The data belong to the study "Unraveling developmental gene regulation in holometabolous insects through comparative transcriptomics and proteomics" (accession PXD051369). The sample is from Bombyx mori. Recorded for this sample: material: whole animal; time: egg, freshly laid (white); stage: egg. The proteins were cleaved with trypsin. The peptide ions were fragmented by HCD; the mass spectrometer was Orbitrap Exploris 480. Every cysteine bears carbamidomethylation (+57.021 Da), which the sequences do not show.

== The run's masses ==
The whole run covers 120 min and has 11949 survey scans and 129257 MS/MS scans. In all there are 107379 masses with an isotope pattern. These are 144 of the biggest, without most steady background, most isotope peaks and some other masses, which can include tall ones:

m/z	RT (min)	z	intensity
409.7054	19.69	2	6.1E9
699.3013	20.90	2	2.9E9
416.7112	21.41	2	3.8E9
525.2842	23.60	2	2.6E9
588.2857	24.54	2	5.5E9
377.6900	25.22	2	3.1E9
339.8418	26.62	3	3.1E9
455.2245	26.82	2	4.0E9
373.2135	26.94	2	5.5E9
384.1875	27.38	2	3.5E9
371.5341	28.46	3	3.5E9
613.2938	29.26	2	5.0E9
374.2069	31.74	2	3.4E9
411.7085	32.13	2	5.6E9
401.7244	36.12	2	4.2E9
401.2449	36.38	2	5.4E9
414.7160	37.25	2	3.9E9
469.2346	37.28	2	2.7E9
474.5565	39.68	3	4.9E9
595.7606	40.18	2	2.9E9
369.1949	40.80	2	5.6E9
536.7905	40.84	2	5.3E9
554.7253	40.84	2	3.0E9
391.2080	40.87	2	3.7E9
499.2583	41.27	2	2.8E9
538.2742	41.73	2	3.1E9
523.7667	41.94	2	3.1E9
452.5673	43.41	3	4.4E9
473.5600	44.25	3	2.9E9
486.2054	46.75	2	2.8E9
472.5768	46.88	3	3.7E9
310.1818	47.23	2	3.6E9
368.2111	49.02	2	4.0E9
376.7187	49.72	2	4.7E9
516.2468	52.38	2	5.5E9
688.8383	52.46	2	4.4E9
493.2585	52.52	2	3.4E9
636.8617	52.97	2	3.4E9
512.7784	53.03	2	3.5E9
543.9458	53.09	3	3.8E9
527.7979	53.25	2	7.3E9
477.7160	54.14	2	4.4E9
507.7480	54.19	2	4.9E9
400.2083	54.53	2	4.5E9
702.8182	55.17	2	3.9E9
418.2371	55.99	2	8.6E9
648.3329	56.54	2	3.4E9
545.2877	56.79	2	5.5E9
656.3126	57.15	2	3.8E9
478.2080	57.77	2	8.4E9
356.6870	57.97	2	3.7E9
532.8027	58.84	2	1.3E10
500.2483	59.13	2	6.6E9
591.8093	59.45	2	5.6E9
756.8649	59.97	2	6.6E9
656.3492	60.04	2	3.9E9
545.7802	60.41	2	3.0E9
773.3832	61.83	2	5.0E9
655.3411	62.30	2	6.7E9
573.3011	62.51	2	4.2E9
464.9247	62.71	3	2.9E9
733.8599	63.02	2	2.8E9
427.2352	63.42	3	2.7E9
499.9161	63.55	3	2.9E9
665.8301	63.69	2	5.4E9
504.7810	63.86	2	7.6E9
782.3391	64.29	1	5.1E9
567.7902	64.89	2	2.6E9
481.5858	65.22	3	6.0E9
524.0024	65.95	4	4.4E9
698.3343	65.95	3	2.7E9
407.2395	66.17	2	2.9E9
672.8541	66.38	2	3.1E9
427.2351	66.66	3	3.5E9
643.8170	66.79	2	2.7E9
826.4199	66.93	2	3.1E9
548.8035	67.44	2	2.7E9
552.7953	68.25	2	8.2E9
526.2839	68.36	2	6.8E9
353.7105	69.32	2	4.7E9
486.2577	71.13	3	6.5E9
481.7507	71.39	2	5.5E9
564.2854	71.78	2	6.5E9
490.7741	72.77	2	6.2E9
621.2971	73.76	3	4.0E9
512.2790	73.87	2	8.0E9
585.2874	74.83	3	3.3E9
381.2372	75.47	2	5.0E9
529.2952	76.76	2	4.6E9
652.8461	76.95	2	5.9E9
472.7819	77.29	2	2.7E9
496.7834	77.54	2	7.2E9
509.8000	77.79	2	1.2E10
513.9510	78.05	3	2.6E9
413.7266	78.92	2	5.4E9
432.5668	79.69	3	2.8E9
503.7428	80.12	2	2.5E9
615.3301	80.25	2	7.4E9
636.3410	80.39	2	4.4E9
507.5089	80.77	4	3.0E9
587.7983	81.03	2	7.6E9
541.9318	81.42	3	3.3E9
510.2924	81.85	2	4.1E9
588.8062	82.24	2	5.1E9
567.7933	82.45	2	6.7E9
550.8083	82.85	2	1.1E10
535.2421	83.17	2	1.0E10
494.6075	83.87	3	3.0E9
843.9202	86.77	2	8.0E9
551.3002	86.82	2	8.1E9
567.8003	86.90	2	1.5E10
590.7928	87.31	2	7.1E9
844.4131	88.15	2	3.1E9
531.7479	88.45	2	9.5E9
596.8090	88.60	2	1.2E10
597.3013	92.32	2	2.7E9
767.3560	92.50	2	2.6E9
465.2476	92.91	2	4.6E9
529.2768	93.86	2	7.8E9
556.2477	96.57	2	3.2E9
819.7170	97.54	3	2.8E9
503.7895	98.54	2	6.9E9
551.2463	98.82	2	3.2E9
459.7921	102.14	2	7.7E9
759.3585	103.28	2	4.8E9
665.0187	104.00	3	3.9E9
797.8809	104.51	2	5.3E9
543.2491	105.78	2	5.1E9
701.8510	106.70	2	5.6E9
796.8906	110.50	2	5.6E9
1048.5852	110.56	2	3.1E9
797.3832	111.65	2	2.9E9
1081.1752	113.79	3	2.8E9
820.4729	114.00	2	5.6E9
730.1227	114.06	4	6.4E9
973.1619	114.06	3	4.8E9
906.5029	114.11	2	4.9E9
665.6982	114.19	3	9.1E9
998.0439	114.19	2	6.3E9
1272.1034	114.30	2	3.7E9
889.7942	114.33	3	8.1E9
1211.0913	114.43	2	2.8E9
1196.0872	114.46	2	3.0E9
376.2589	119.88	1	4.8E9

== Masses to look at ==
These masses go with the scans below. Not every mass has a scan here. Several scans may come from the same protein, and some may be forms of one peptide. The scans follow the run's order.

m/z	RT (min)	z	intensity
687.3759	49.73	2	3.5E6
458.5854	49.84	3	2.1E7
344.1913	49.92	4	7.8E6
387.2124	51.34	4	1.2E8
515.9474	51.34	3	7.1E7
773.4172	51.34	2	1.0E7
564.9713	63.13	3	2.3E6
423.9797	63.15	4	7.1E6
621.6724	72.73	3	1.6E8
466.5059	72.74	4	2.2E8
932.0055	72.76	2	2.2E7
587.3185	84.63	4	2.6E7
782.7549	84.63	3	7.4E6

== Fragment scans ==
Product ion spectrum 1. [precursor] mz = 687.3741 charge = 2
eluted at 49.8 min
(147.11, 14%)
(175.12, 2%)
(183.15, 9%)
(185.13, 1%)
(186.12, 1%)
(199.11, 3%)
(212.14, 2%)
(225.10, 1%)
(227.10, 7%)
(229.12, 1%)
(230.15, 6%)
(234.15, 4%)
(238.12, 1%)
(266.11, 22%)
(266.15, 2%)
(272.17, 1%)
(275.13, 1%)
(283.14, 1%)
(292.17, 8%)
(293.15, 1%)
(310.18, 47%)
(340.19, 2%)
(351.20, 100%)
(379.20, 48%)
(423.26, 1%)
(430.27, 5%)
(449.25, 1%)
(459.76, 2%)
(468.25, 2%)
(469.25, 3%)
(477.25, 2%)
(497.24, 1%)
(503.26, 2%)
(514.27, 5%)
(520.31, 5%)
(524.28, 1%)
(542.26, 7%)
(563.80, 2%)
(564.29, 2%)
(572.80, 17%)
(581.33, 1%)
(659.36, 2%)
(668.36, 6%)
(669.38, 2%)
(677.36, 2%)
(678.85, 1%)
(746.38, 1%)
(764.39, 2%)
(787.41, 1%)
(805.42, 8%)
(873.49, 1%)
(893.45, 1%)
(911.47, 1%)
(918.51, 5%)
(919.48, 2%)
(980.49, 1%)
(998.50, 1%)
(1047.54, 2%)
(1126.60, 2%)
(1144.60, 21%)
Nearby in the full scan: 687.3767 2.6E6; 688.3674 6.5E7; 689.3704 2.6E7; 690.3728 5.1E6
What each peak is:
y1 +K 147.11
y2 +S 234.15
y4 +SF 468.25
y5 +L 581.33
y6 +S 668.36
y7 +H 805.42
y8 +I 918.51
y8^2 459.76
y9 +E 1047.54
y10 +P 1144.60
y10^2 572.80
b2 +TK 230.15
y7-H2O 787.41
y10-H2O 1126.60
y10-H2O^2 563.80
b2-H2O 212.14
b3-NH3 310.18
int(PEI) 340.19
int(PEIH) 477.25
int(PEIHSL) 677.36
ID: TKPEIHSLSFSK
Estimated confidence: 99%
Other possibilities: nothing close
From: Vitellogenin (VG, Q27309)

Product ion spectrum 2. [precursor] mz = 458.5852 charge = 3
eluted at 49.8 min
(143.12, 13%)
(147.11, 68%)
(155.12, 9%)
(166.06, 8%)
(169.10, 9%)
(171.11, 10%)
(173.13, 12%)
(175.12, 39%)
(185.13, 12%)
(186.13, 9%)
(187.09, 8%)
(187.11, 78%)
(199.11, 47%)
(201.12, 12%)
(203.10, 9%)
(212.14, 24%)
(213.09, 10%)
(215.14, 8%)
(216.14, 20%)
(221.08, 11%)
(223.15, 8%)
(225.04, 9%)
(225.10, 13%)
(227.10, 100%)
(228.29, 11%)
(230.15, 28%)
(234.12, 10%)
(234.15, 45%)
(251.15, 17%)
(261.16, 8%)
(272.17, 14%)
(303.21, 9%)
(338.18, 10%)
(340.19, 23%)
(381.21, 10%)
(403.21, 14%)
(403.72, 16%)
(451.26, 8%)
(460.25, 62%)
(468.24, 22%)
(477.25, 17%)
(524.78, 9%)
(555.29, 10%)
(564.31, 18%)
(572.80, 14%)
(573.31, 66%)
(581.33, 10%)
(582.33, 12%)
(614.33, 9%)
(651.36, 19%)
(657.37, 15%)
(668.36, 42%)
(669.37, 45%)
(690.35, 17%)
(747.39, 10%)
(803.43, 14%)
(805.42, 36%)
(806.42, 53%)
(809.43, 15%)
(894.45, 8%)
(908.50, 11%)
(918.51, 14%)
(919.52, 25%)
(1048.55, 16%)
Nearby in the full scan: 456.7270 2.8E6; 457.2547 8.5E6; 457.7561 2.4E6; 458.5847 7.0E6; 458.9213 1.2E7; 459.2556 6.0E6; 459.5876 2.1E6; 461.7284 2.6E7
Same neutral mass as scan 1, in a different charge state and at about the same time. Recurring here: that scan's y1, y2, y4, y5, y6, y7, y8 and y10^2.
What each peak is:
y1 +K 147.11
y2 +S 234.15
y3 +F 381.21
y4 +S 468.24
y5 +L 581.33
y6 +S 668.36
y7 +H 805.42
y7^2 403.21
y8 +I 918.51
y10^2 +PE 572.80
b2 +TK 230.15
b11^2 614.33
y2-H2O 216.14
y5-NH3 564.31
b2-H2O 212.14
int(IHS) 338.18
int(PEI) 340.19
int(PEIH) 477.25
ID: TKPEIHSLSFSK
Estimated confidence: 99%
Other possibilities: nothing close
From: Vitellogenin (VG, Q27309)

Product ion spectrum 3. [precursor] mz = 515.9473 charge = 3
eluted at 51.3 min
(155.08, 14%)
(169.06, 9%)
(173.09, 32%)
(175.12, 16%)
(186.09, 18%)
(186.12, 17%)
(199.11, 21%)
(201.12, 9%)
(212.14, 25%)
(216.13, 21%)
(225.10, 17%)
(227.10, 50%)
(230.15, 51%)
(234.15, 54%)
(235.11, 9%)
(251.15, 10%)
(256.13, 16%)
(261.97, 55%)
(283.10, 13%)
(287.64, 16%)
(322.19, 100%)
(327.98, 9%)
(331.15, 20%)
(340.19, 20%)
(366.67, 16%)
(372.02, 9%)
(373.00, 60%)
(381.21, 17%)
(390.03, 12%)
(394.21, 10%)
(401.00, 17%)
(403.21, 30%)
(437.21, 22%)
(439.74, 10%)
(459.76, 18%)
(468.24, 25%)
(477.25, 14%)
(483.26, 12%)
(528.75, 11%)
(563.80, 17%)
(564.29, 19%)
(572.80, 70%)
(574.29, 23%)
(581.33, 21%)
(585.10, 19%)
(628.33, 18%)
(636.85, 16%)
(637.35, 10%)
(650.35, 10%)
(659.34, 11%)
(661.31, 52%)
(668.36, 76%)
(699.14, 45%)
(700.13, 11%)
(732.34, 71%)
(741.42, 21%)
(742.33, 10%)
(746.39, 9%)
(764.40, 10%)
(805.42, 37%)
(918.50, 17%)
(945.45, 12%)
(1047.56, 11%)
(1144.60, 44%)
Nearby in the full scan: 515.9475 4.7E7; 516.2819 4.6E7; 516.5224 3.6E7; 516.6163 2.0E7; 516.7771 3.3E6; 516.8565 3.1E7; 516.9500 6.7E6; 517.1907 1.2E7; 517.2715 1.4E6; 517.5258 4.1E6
Compared with scan 2, the neutral mass is about 172.09 Da heavier. Shared peaks include that scan's y3, y4, y5, y6, y7, y7^2, y8 and y10^2.
What each peak is:
y2 +SK 234.15
y3 +F 381.21
y4 +S 468.24
y5 +L 581.33
y6 +S 668.36
y7 +H 805.42
y7^2 403.21
y8 +I 918.50
y8^2 459.76
y9 +E 1047.56
y10 +P 1144.60
y10^2 572.80
y11^2 +K 636.85
b2 +AT 173.09
b6 628.33
b7 +I 741.42
b8^2 +H 439.74
b9^2 +S 483.26
y2-H2O 216.13
y6-H2O 650.35
y7-H2O^2 394.21
y10-H2O^2 563.80
y10-NH3^2 564.29
b2-H2O 155.08
b3-H2O 256.13
int(PE-CO) 199.11
int(SL) 201.12
int(TK-H2O) 212.14
int(HS) 225.10
int(PE) 227.10
int(TK) 230.15
int(SF) 235.11
int(IH) 251.15
int(PEI) 340.19
ID: ATTKPEIHSLSFSK
Estimated confidence: 99%
Other possibilities: nothing close
From: Vitellogenin (VG, Q27309)

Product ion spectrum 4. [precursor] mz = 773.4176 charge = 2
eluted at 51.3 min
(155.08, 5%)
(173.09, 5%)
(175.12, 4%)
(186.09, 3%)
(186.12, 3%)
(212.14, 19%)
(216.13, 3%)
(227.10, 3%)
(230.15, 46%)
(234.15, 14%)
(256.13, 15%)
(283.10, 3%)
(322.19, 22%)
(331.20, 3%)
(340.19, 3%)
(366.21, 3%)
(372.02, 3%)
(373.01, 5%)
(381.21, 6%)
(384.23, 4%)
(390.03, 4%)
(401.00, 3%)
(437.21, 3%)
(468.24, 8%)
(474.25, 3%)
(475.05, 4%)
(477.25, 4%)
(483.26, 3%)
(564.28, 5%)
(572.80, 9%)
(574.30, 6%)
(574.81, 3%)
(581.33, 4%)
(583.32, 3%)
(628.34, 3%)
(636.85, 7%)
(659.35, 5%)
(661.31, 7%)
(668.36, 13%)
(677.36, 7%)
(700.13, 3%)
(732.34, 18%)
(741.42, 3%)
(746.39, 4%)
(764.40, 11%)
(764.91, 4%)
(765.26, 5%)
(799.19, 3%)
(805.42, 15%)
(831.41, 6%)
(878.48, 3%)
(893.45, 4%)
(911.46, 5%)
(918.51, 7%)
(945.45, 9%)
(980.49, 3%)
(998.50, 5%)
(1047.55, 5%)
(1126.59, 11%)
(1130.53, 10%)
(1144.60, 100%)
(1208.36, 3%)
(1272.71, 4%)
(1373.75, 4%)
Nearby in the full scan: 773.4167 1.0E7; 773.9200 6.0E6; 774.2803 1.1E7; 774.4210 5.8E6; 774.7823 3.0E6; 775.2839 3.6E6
Same neutral mass as scan 3, at another charge and at about the same time. Shared peaks include scan 3's y5, y6, y7, y8, y9, y10, y10^2 and y11^2.
What each peak is:
y2 +SK 234.15
y3 +F 381.21
y4 +S 468.24
y5 +L 581.33
y6 +S 668.36
y7 +H 805.42
y8 +I 918.51
y9 +E 1047.55
y10 +P 1144.60
y10^2 572.80
y11 +K 1272.71
y11^2 636.85
y12 +T 1373.75
b2 +AT 173.09
b6 628.34
b7 +I 741.42
b8 +H 878.48
b9^2 +S 483.26
b11^2 +LS 583.32
y2-H2O 216.13
y10-H2O 1126.59
b2-H2O 155.08
b3-H2O 256.13
b4-H2O 384.23
b9-H2O^2 474.25
precursor-NH3^2 764.91
int(TK-H2O) 212.14
int(PE) 227.10
int(TK) 230.15
int(TTK) 331.20
int(PEIH) 477.25
int(PEIHS) 564.28
int(PEIHSL) 677.36
ID: ATTKPEIHSLSFSK
Estimated confidence: 99%
Other possibilities: nothing close
From: Vitellogenin (VG, Q27309)

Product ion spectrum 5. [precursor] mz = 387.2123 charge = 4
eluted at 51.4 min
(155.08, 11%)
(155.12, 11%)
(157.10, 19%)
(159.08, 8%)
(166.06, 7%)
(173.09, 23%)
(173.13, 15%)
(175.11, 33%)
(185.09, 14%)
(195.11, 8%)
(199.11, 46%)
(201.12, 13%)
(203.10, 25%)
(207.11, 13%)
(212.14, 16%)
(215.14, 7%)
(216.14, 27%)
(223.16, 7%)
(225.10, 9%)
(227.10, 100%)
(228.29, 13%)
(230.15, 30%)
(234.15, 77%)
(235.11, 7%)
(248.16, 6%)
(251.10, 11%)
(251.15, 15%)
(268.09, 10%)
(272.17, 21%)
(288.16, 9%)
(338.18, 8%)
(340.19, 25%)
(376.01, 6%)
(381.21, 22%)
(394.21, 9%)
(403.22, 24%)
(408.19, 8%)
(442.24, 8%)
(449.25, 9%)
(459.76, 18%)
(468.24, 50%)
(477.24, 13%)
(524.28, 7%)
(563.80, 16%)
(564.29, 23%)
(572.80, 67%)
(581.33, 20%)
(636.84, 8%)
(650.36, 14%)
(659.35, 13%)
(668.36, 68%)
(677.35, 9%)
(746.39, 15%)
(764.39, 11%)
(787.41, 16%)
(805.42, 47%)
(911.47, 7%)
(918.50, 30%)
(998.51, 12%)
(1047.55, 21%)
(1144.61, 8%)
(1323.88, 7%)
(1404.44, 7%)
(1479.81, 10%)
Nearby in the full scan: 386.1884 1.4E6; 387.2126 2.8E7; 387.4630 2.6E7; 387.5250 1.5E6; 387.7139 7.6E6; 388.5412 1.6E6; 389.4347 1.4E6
The same neutral mass as scan 3, in a different charge state and at about the same time. Shared peaks include scan 3's y7, y7^2, y8, y8^2, y9, y10, y10^2 and y11^2.
What each peak is:
y2 +SK 234.15
y3 +F 381.21
y4 +S 468.24
y5 +L 581.33
y6 +S 668.36
y7 +H 805.42
y7^2 403.22
y8 +I 918.50
y8^2 459.76
y9 +E 1047.55
y9^2 524.28
y10 +P 1144.61
y10^2 572.80
y11^2 +K 636.84
b2 +AT 173.09
y2-H2O 216.14
y6-H2O 650.36
y7-H2O 787.41
y7-H2O^2 394.21
y10-H2O^2 563.80
y10-NH3^2 564.29
b2-H2O 155.08
int(SL-CO) 173.13
int(TT-CO) 175.11
int(TT-H2O) 185.09
int(PE-CO) 199.11
int(SL) 201.12
int(TT) 203.10
int(SF-CO) 207.11
int(TK-H2O) 212.14
int(IH-CO) 223.16
int(HS) 225.10
int(PE) 227.10
int(TK) 230.15
int(SF) 235.11
int(IH) 251.15
int(SLS) 288.16
int(IHS) 338.18
int(PEI) 340.19
ID: ATTKPEIHSLSFSK
Estimated confidence: 99%
Other possibilities: nothing close
From: Vitellogenin (VG, Q27309)

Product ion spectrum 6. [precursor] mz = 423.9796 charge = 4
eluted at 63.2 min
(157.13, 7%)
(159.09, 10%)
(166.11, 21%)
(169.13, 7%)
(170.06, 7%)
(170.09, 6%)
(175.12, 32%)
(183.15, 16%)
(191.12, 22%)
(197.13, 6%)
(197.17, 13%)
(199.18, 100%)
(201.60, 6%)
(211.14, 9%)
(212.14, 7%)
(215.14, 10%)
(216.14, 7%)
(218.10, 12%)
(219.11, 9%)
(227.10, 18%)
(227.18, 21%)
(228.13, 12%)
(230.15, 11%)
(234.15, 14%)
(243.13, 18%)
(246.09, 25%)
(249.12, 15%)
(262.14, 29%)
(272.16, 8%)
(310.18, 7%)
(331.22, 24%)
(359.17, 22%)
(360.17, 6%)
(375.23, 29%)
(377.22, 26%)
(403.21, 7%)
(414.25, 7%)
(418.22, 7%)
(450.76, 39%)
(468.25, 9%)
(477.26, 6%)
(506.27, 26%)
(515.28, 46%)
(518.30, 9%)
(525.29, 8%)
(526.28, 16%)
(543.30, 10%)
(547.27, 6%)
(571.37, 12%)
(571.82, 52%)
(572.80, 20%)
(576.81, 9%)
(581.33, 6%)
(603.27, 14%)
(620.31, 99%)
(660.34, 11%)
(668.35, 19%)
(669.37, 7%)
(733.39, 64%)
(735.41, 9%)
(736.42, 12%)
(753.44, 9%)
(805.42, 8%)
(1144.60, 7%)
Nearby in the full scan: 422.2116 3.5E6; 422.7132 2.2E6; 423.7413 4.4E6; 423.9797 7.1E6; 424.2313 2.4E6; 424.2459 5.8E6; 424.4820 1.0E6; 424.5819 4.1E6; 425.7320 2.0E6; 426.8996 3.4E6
Against scan 4, the neutral mass is about 147.07 Da heavier. The peaks in common include that scan's y2, y4, y5, y6, y7, y10 and y10^2.
What each peak is:
y2 +SK 234.15
y4 +SF 468.25
y5 +L 581.33
y6 +S 668.35
y7 +H 805.42
y7^2 403.21
y10 +PEI 1144.60
y10^2 572.80
b2 +FA 219.11
y2-H2O 216.14
y8-H2O^2 450.76
y9-H2O^2 515.28
a2 191.12
ID: FATTKPEIHSLSFSK
Estimated confidence: 99%
Other possibilities: nothing close
From: Vitellogenin (VG, Q27309)

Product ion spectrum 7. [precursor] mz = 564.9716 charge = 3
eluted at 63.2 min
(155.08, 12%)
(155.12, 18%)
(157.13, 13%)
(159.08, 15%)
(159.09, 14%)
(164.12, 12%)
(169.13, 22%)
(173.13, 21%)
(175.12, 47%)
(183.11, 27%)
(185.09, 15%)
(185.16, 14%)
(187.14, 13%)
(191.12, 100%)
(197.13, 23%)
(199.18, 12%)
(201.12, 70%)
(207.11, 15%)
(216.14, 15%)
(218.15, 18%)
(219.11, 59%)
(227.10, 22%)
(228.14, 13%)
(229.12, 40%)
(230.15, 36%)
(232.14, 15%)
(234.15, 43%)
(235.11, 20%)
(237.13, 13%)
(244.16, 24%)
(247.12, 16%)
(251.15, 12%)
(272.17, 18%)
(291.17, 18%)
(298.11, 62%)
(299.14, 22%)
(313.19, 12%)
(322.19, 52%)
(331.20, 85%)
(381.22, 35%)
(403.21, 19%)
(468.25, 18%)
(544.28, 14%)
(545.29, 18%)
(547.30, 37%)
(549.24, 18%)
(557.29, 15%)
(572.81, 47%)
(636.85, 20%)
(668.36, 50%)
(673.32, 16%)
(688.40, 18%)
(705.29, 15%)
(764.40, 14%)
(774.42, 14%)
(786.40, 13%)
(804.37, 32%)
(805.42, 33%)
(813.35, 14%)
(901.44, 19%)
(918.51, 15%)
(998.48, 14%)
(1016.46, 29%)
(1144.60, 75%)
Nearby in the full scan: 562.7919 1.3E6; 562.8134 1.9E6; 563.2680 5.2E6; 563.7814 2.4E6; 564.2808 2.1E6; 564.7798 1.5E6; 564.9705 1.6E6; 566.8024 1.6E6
The same neutral mass as scan 6, in a different charge state and at about the same time. Shared peaks include scan 6's b2, y2, y4, y6, y7, y7^2, y10 and y10^2.
What each peak is:
y2 +SK 234.15
y3 +F 381.22
y4 +S 468.25
y5^2 +L 291.17
y6 +S 668.36
y7 +H 805.42
y7^2 403.21
y8 +I 918.51
y10 +PE 1144.60
y10^2 572.81
y11^2 +K 636.85
b2 +FA 219.11
y2-H2O 216.14
a2 191.12
int(TTK-H2O) 313.19
int(TTK) 331.20
ID: FATTKPEIHSLSFSK
Estimated confidence: 99%
Other possibilities: nothing close
From: Vitellogenin (VG, Q27309)

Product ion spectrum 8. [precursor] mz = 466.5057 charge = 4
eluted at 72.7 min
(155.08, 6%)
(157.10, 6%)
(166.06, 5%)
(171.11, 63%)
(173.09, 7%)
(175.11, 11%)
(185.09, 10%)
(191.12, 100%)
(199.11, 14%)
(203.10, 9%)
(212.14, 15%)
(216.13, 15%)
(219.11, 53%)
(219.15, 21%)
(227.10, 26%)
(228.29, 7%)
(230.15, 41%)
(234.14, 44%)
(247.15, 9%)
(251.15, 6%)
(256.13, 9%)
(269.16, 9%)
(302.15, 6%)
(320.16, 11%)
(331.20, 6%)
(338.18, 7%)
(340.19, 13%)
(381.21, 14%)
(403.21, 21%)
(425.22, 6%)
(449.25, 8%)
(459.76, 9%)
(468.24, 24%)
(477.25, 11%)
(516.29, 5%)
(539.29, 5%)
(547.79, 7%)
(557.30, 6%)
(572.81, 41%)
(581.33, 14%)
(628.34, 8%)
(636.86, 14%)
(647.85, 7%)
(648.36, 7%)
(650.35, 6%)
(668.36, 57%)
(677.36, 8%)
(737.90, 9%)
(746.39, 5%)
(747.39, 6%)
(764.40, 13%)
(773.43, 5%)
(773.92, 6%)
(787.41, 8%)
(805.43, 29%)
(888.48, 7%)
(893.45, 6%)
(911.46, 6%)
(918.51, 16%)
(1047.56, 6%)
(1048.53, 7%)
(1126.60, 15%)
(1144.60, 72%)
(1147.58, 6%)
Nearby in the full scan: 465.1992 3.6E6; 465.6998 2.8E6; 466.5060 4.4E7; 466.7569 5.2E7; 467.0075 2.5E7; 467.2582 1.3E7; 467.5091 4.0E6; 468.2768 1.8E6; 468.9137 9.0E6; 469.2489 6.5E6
Relative to scan 7, the neutral mass is about 170.10 Da heavier. The peaks in common include scan 7's y4, y6, y7, y7^2, y8, y10, y10^2 and y11^2.
What each peak is:
y2 +SK 234.14
y3 +F 381.21
y4 +S 468.24
y5 +L 581.33
y6 +S 668.36
y7 +H 805.43
y7^2 403.21
y8 +I 918.51
y8^2 459.76
y9 +E 1047.56
y10 +P 1144.60
y10^2 572.81
y11^2 +K 636.86
y13^2 +TT 737.90
b2 +AV 171.11
y2-H2O 216.13
y6-H2O 650.35
y7-H2O 787.41
y10-H2O 1126.60
y11-NH3^2 628.34
int(AT-H2O) 155.08
int(AT) 173.09
int(TT-CO) 175.11
int(TT-H2O) 185.09
int(FA-CO) 191.12
int(PE-CO) 199.11
int(TT) 203.10
int(TK-H2O) 212.14
int(FA) 219.11
int(VF-CO) 219.15
int(PE) 227.10
int(TK) 230.15
int(VF) 247.15
int(IH) 251.15
int(FAT-H2O) 302.15
int(FAT) 320.16
int(TTK) 331.20
int(IHS) 338.18
int(PEI) 340.19
int(PEIH) 477.25
int(PEIHSL) 677.36
ID: AVFATTKPEIHSLSFSK
Estimated confidence: 99%
Other possibilities: nothing close
From: Vitellogenin (VG, Q27309)

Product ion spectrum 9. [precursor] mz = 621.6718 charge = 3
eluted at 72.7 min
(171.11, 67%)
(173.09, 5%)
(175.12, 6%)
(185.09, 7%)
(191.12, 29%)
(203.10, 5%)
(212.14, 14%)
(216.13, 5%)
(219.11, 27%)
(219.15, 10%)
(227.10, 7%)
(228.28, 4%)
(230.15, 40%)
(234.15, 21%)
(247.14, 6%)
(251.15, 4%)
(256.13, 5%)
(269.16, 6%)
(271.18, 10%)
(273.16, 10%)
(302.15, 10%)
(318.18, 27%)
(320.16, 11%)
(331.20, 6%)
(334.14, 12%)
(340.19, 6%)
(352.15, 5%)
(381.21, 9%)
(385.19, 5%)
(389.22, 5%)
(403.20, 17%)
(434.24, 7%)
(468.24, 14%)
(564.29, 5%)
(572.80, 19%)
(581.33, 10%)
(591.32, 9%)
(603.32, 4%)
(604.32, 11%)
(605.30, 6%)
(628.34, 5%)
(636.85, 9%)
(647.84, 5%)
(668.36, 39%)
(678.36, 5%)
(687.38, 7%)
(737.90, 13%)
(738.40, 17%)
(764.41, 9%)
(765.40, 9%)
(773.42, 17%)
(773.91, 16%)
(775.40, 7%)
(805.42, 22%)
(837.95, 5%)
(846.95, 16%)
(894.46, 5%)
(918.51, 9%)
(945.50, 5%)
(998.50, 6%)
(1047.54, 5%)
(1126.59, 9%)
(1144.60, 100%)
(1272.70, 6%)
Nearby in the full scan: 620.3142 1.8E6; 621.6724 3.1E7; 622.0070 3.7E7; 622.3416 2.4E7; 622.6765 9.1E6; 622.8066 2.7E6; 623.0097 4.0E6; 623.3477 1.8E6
Same neutral mass as scan 8, in a different charge state and at about the same time. The peaks in common include scan 8's y6, y7, y8, y9, y10, y10^2, y11^2 and y13^2.
What each peak is:
y2 +SK 234.15
y3 +F 381.21
y4 +S 468.24
y5 +L 581.33
y6 +S 668.36
y7 +H 805.42
y8 +I 918.51
y9 +E 1047.54
y10 +P 1144.60
y10^2 572.80
y11 +K 1272.70
y11^2 636.85
y12^2 +T 687.38
y13^2 +T 737.90
y14^2 +A 773.42
y15^2 +F 846.95
b2 +AV 171.11
b3 +F 318.18
b4 +A 389.22
b9 945.50
y2-H2O 216.13
y10-H2O 1126.59
y10-NH3^2 564.29
y11-NH3^2 628.34
y14-H2O^2 764.41
y15-H2O^2 837.95
int(AT) 173.09
int(TT-H2O) 185.09
int(FA-CO) 191.12
int(TT) 203.10
int(TK-H2O) 212.14
int(FA) 219.11
int(VF-CO) 219.15
int(PE) 227.10
int(TK) 230.15
int(VF) 247.14
int(IH) 251.15
int(FAT-H2O) 302.15
int(FAT) 320.16
int(TTK) 331.20
int(PEI) 340.19
y13^2 iso1 738.40
ID: AVFATTKPEIHSLSFSK
Estimated confidence: 99%
Other possibilities: nothing close
From: Vitellogenin (VG, Q27309)

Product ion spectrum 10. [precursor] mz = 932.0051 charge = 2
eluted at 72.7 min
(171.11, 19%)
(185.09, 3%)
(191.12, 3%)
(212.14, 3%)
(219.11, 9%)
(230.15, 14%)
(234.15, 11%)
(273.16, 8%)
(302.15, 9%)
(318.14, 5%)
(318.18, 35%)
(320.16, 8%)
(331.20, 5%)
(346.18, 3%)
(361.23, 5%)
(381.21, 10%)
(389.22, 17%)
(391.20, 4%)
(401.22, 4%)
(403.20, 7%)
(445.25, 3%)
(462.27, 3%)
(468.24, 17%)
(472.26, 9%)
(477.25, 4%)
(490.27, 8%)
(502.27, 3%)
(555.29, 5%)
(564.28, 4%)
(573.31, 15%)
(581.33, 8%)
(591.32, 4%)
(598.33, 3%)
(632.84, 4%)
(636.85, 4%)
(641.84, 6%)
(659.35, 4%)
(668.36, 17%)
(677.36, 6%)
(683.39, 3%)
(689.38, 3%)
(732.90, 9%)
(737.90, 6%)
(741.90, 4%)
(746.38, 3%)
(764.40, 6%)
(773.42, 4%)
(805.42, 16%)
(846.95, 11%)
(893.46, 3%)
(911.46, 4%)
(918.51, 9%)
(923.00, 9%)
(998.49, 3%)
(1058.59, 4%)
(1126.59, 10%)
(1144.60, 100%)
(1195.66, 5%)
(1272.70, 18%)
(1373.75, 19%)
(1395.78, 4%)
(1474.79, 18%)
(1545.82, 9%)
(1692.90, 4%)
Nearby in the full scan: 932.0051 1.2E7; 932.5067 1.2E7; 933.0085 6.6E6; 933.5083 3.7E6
Same neutral mass as scan 8, in a different charge state and at about the same time. Recurring here: that scan's y4, y5, y6, y7, y8, y10, y11^2 and y13^2.
What each peak is:
y2 +SK 234.15
y3 +F 381.21
y4 +S 468.24
y5 +L 581.33
y6 +S 668.36
y7 +H 805.42
y8 +I 918.51
y10 +PE 1144.60
y11 +K 1272.70
y11^2 636.85
y12 +T 1373.75
y13 +T 1474.79
y13^2 737.90
y14 +A 1545.82
y14^2 773.42
y15 +F 1692.90
y15^2 846.95
b2 +AV 171.11
b3 +F 318.18
b4 +A 389.22
b5 +T 490.27
b6 +T 591.32
b10 1058.59
b11 +H 1195.66
b11^2 598.33
b12^2 +S 641.84
b13 +L 1395.78
b14^2 +S 741.90
y10-H2O 1126.59
b5-H2O 472.26
b6-H2O 573.31
b12-H2O^2 632.84
b13-H2O^2 689.38
b14-H2O^2 732.90
a4 361.23
a5 462.27
precursor-H2O^2 923.00
int(FA-CO) 191.12
int(TK-H2O) 212.14
int(FA) 219.11
int(TK) 230.15
int(FAT-H2O) 302.15
int(FAT) 320.16
int(TTK) 331.20
int(PEIH) 477.25
int(PEIHS) 564.28
int(PEIHSL) 677.36
ID: AVFATTKPEIHSLSFSK
Estimated confidence: 99%
Other possibilities: nothing close
From: Vitellogenin (VG, Q27309)

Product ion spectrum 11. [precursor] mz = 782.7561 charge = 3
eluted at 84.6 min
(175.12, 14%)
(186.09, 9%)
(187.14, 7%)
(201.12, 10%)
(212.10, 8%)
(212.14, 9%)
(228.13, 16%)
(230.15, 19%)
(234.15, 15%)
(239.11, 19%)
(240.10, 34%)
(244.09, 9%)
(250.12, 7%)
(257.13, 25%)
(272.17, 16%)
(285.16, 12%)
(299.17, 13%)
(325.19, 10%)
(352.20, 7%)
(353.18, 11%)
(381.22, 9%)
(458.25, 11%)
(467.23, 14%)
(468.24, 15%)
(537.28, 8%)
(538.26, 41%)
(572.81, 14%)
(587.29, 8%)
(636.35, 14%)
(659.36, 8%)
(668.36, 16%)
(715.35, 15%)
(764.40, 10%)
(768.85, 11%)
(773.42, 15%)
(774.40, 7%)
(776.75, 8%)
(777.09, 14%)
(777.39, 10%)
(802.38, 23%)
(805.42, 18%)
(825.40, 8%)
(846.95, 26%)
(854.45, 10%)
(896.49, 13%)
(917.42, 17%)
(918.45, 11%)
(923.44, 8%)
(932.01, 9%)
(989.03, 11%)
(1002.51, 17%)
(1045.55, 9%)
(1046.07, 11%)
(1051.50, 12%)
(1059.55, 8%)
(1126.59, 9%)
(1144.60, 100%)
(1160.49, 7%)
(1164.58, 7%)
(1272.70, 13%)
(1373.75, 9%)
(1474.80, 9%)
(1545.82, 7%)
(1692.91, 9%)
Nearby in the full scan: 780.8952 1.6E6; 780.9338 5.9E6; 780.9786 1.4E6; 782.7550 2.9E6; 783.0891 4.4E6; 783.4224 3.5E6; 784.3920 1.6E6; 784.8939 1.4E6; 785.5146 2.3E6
Relative to scan 10, this peptide measures about 483.25 Da heavier. Shared peaks include that scan's y10, y11, y12, y13, y14, y14^2, y15 and y15^2.
What each peak is:
y2 +SK 234.15
y3 +F 381.22
y4 +S 468.24
y6 +SL 668.36
y7 +H 805.42
y10 +PEI 1144.60
y10^2 572.81
y11 +K 1272.70
y12 +T 1373.75
y13 +T 1474.80
y14 +A 1545.82
y14^2 773.42
y15 +F 1692.91
y15^2 846.95
y16^2 +V 896.49
y17^2 +A 932.01
y18^2 +N 989.03
b2 +QQ 257.13
y10-H2O 1126.59
b2-H2O 239.11
b2-NH3 240.10
b3-H2O 352.20
b4-NH3 467.23
b5-H2O 537.28
b5-NH3 538.26
b6-H2O 636.35
b8-H2O 854.45
precursor-H2O^3 776.75
precursor-NH3^3 777.09
int(NA) 186.09
int(SL) 201.12
int(TK-H2O) 212.14
int(IN) 228.13
int(TK) 230.15
int(NAV) 285.16
int(INA) 299.17
ID: QQINAVFATTKPEIHSLSFSK
Estimated confidence: 99%
Other possibilities: nothing close
From: Vitellogenin (VG, Q27309)

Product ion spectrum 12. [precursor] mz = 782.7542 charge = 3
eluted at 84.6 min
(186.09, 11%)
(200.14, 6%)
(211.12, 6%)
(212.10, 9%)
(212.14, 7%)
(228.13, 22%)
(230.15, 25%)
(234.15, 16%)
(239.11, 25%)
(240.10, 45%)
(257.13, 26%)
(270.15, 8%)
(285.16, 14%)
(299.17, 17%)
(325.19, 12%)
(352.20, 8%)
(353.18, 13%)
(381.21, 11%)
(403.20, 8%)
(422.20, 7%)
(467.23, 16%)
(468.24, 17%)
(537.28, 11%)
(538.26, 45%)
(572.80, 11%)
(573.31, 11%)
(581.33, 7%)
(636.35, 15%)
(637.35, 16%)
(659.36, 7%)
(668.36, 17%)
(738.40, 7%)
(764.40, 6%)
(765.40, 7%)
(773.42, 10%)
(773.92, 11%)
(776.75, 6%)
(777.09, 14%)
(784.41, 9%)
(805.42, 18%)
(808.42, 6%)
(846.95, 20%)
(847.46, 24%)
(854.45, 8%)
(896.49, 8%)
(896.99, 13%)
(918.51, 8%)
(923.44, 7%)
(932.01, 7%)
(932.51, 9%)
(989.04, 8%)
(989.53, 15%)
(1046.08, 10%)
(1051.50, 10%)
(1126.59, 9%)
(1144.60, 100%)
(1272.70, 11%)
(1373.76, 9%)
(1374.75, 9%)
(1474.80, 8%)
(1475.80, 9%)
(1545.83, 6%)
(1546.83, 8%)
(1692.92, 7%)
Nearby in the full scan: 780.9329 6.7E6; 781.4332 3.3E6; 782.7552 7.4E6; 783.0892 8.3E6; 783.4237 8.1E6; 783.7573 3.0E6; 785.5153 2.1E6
Same precursor as scan 11 and at about the same time. Shared peaks include that scan's y12, y13, y14, y14^2, y15^2, y16^2, y17^2 and y18^2.
What each peak is:
y2 +SK 234.15
y3 +F 381.21
y4 +S 468.24
y5 +L 581.33
y6 +S 668.36
y7 +H 805.42
y8 +I 918.51
y10 +PE 1144.60
y10^2 572.80
y11 +K 1272.70
y12 +T 1373.76
y13 +T 1474.80
y14 +A 1545.83
y14^2 773.42
y15^2 +F 846.95
y16^2 +V 896.49
y17^2 +A 932.01
y18^2 +N 989.04
b2 +QQ 257.13
y10-H2O 1126.59
b2-H2O 239.11
b2-NH3 240.10
b3-H2O 352.20
b4-NH3 467.23
b5-H2O 537.28
b5-NH3 538.26
b6-H2O 636.35
b8-H2O 854.45
precursor-H2O^3 776.75
precursor-NH3^3 777.09
int(NA) 186.09
int(IN-CO) 200.14
int(TK-H2O) 212.14
int(IN) 228.13
int(TK) 230.15
int(NAV) 285.16
int(INA) 299.17
y10^2 iso1 573.31
y14^2 iso1 773.92
y15^2 iso1 847.46
y16^2 iso1 896.99
y17^2 iso1 932.51
y18^2 iso1 989.53
y12 iso1 1374.75
y13 iso1 1475.80
y14 iso1 1546.83
ID: QQINAVFATTKPEIHSLSFSK
Estimated confidence: 99%
Other possibilities: nothing close
From: Vitellogenin (VG, Q27309)

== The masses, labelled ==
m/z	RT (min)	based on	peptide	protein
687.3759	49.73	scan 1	TKPEIHSLSFSK	VG
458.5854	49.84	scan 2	TKPEIHSLSFSK	VG
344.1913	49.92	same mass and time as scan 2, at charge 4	TKPEIHSLSFSK	VG
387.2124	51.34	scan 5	ATTKPEIHSLSFSK	VG
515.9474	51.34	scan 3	ATTKPEIHSLSFSK	VG
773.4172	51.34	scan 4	ATTKPEIHSLSFSK	VG
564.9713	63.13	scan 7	FATTKPEIHSLSFSK	VG
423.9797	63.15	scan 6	FATTKPEIHSLSFSK	VG
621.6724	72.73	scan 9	AVFATTKPEIHSLSFSK	VG
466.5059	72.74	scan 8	AVFATTKPEIHSLSFSK	VG
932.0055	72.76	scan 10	AVFATTKPEIHSLSFSK	VG
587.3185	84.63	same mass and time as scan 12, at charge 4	QQINAVFATTKPEIHSLSFSK	VG
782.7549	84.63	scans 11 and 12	QQINAVFATTKPEIHSLSFSK	VG

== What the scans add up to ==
- Scans 1, 2, 3, 4, 5, 6, 7, 8, 9, 10, 11 and 12: 5 peptides of Vitellogenin (VG, Q27309). These scans cover residues 1248-1268 of its 1782 residues.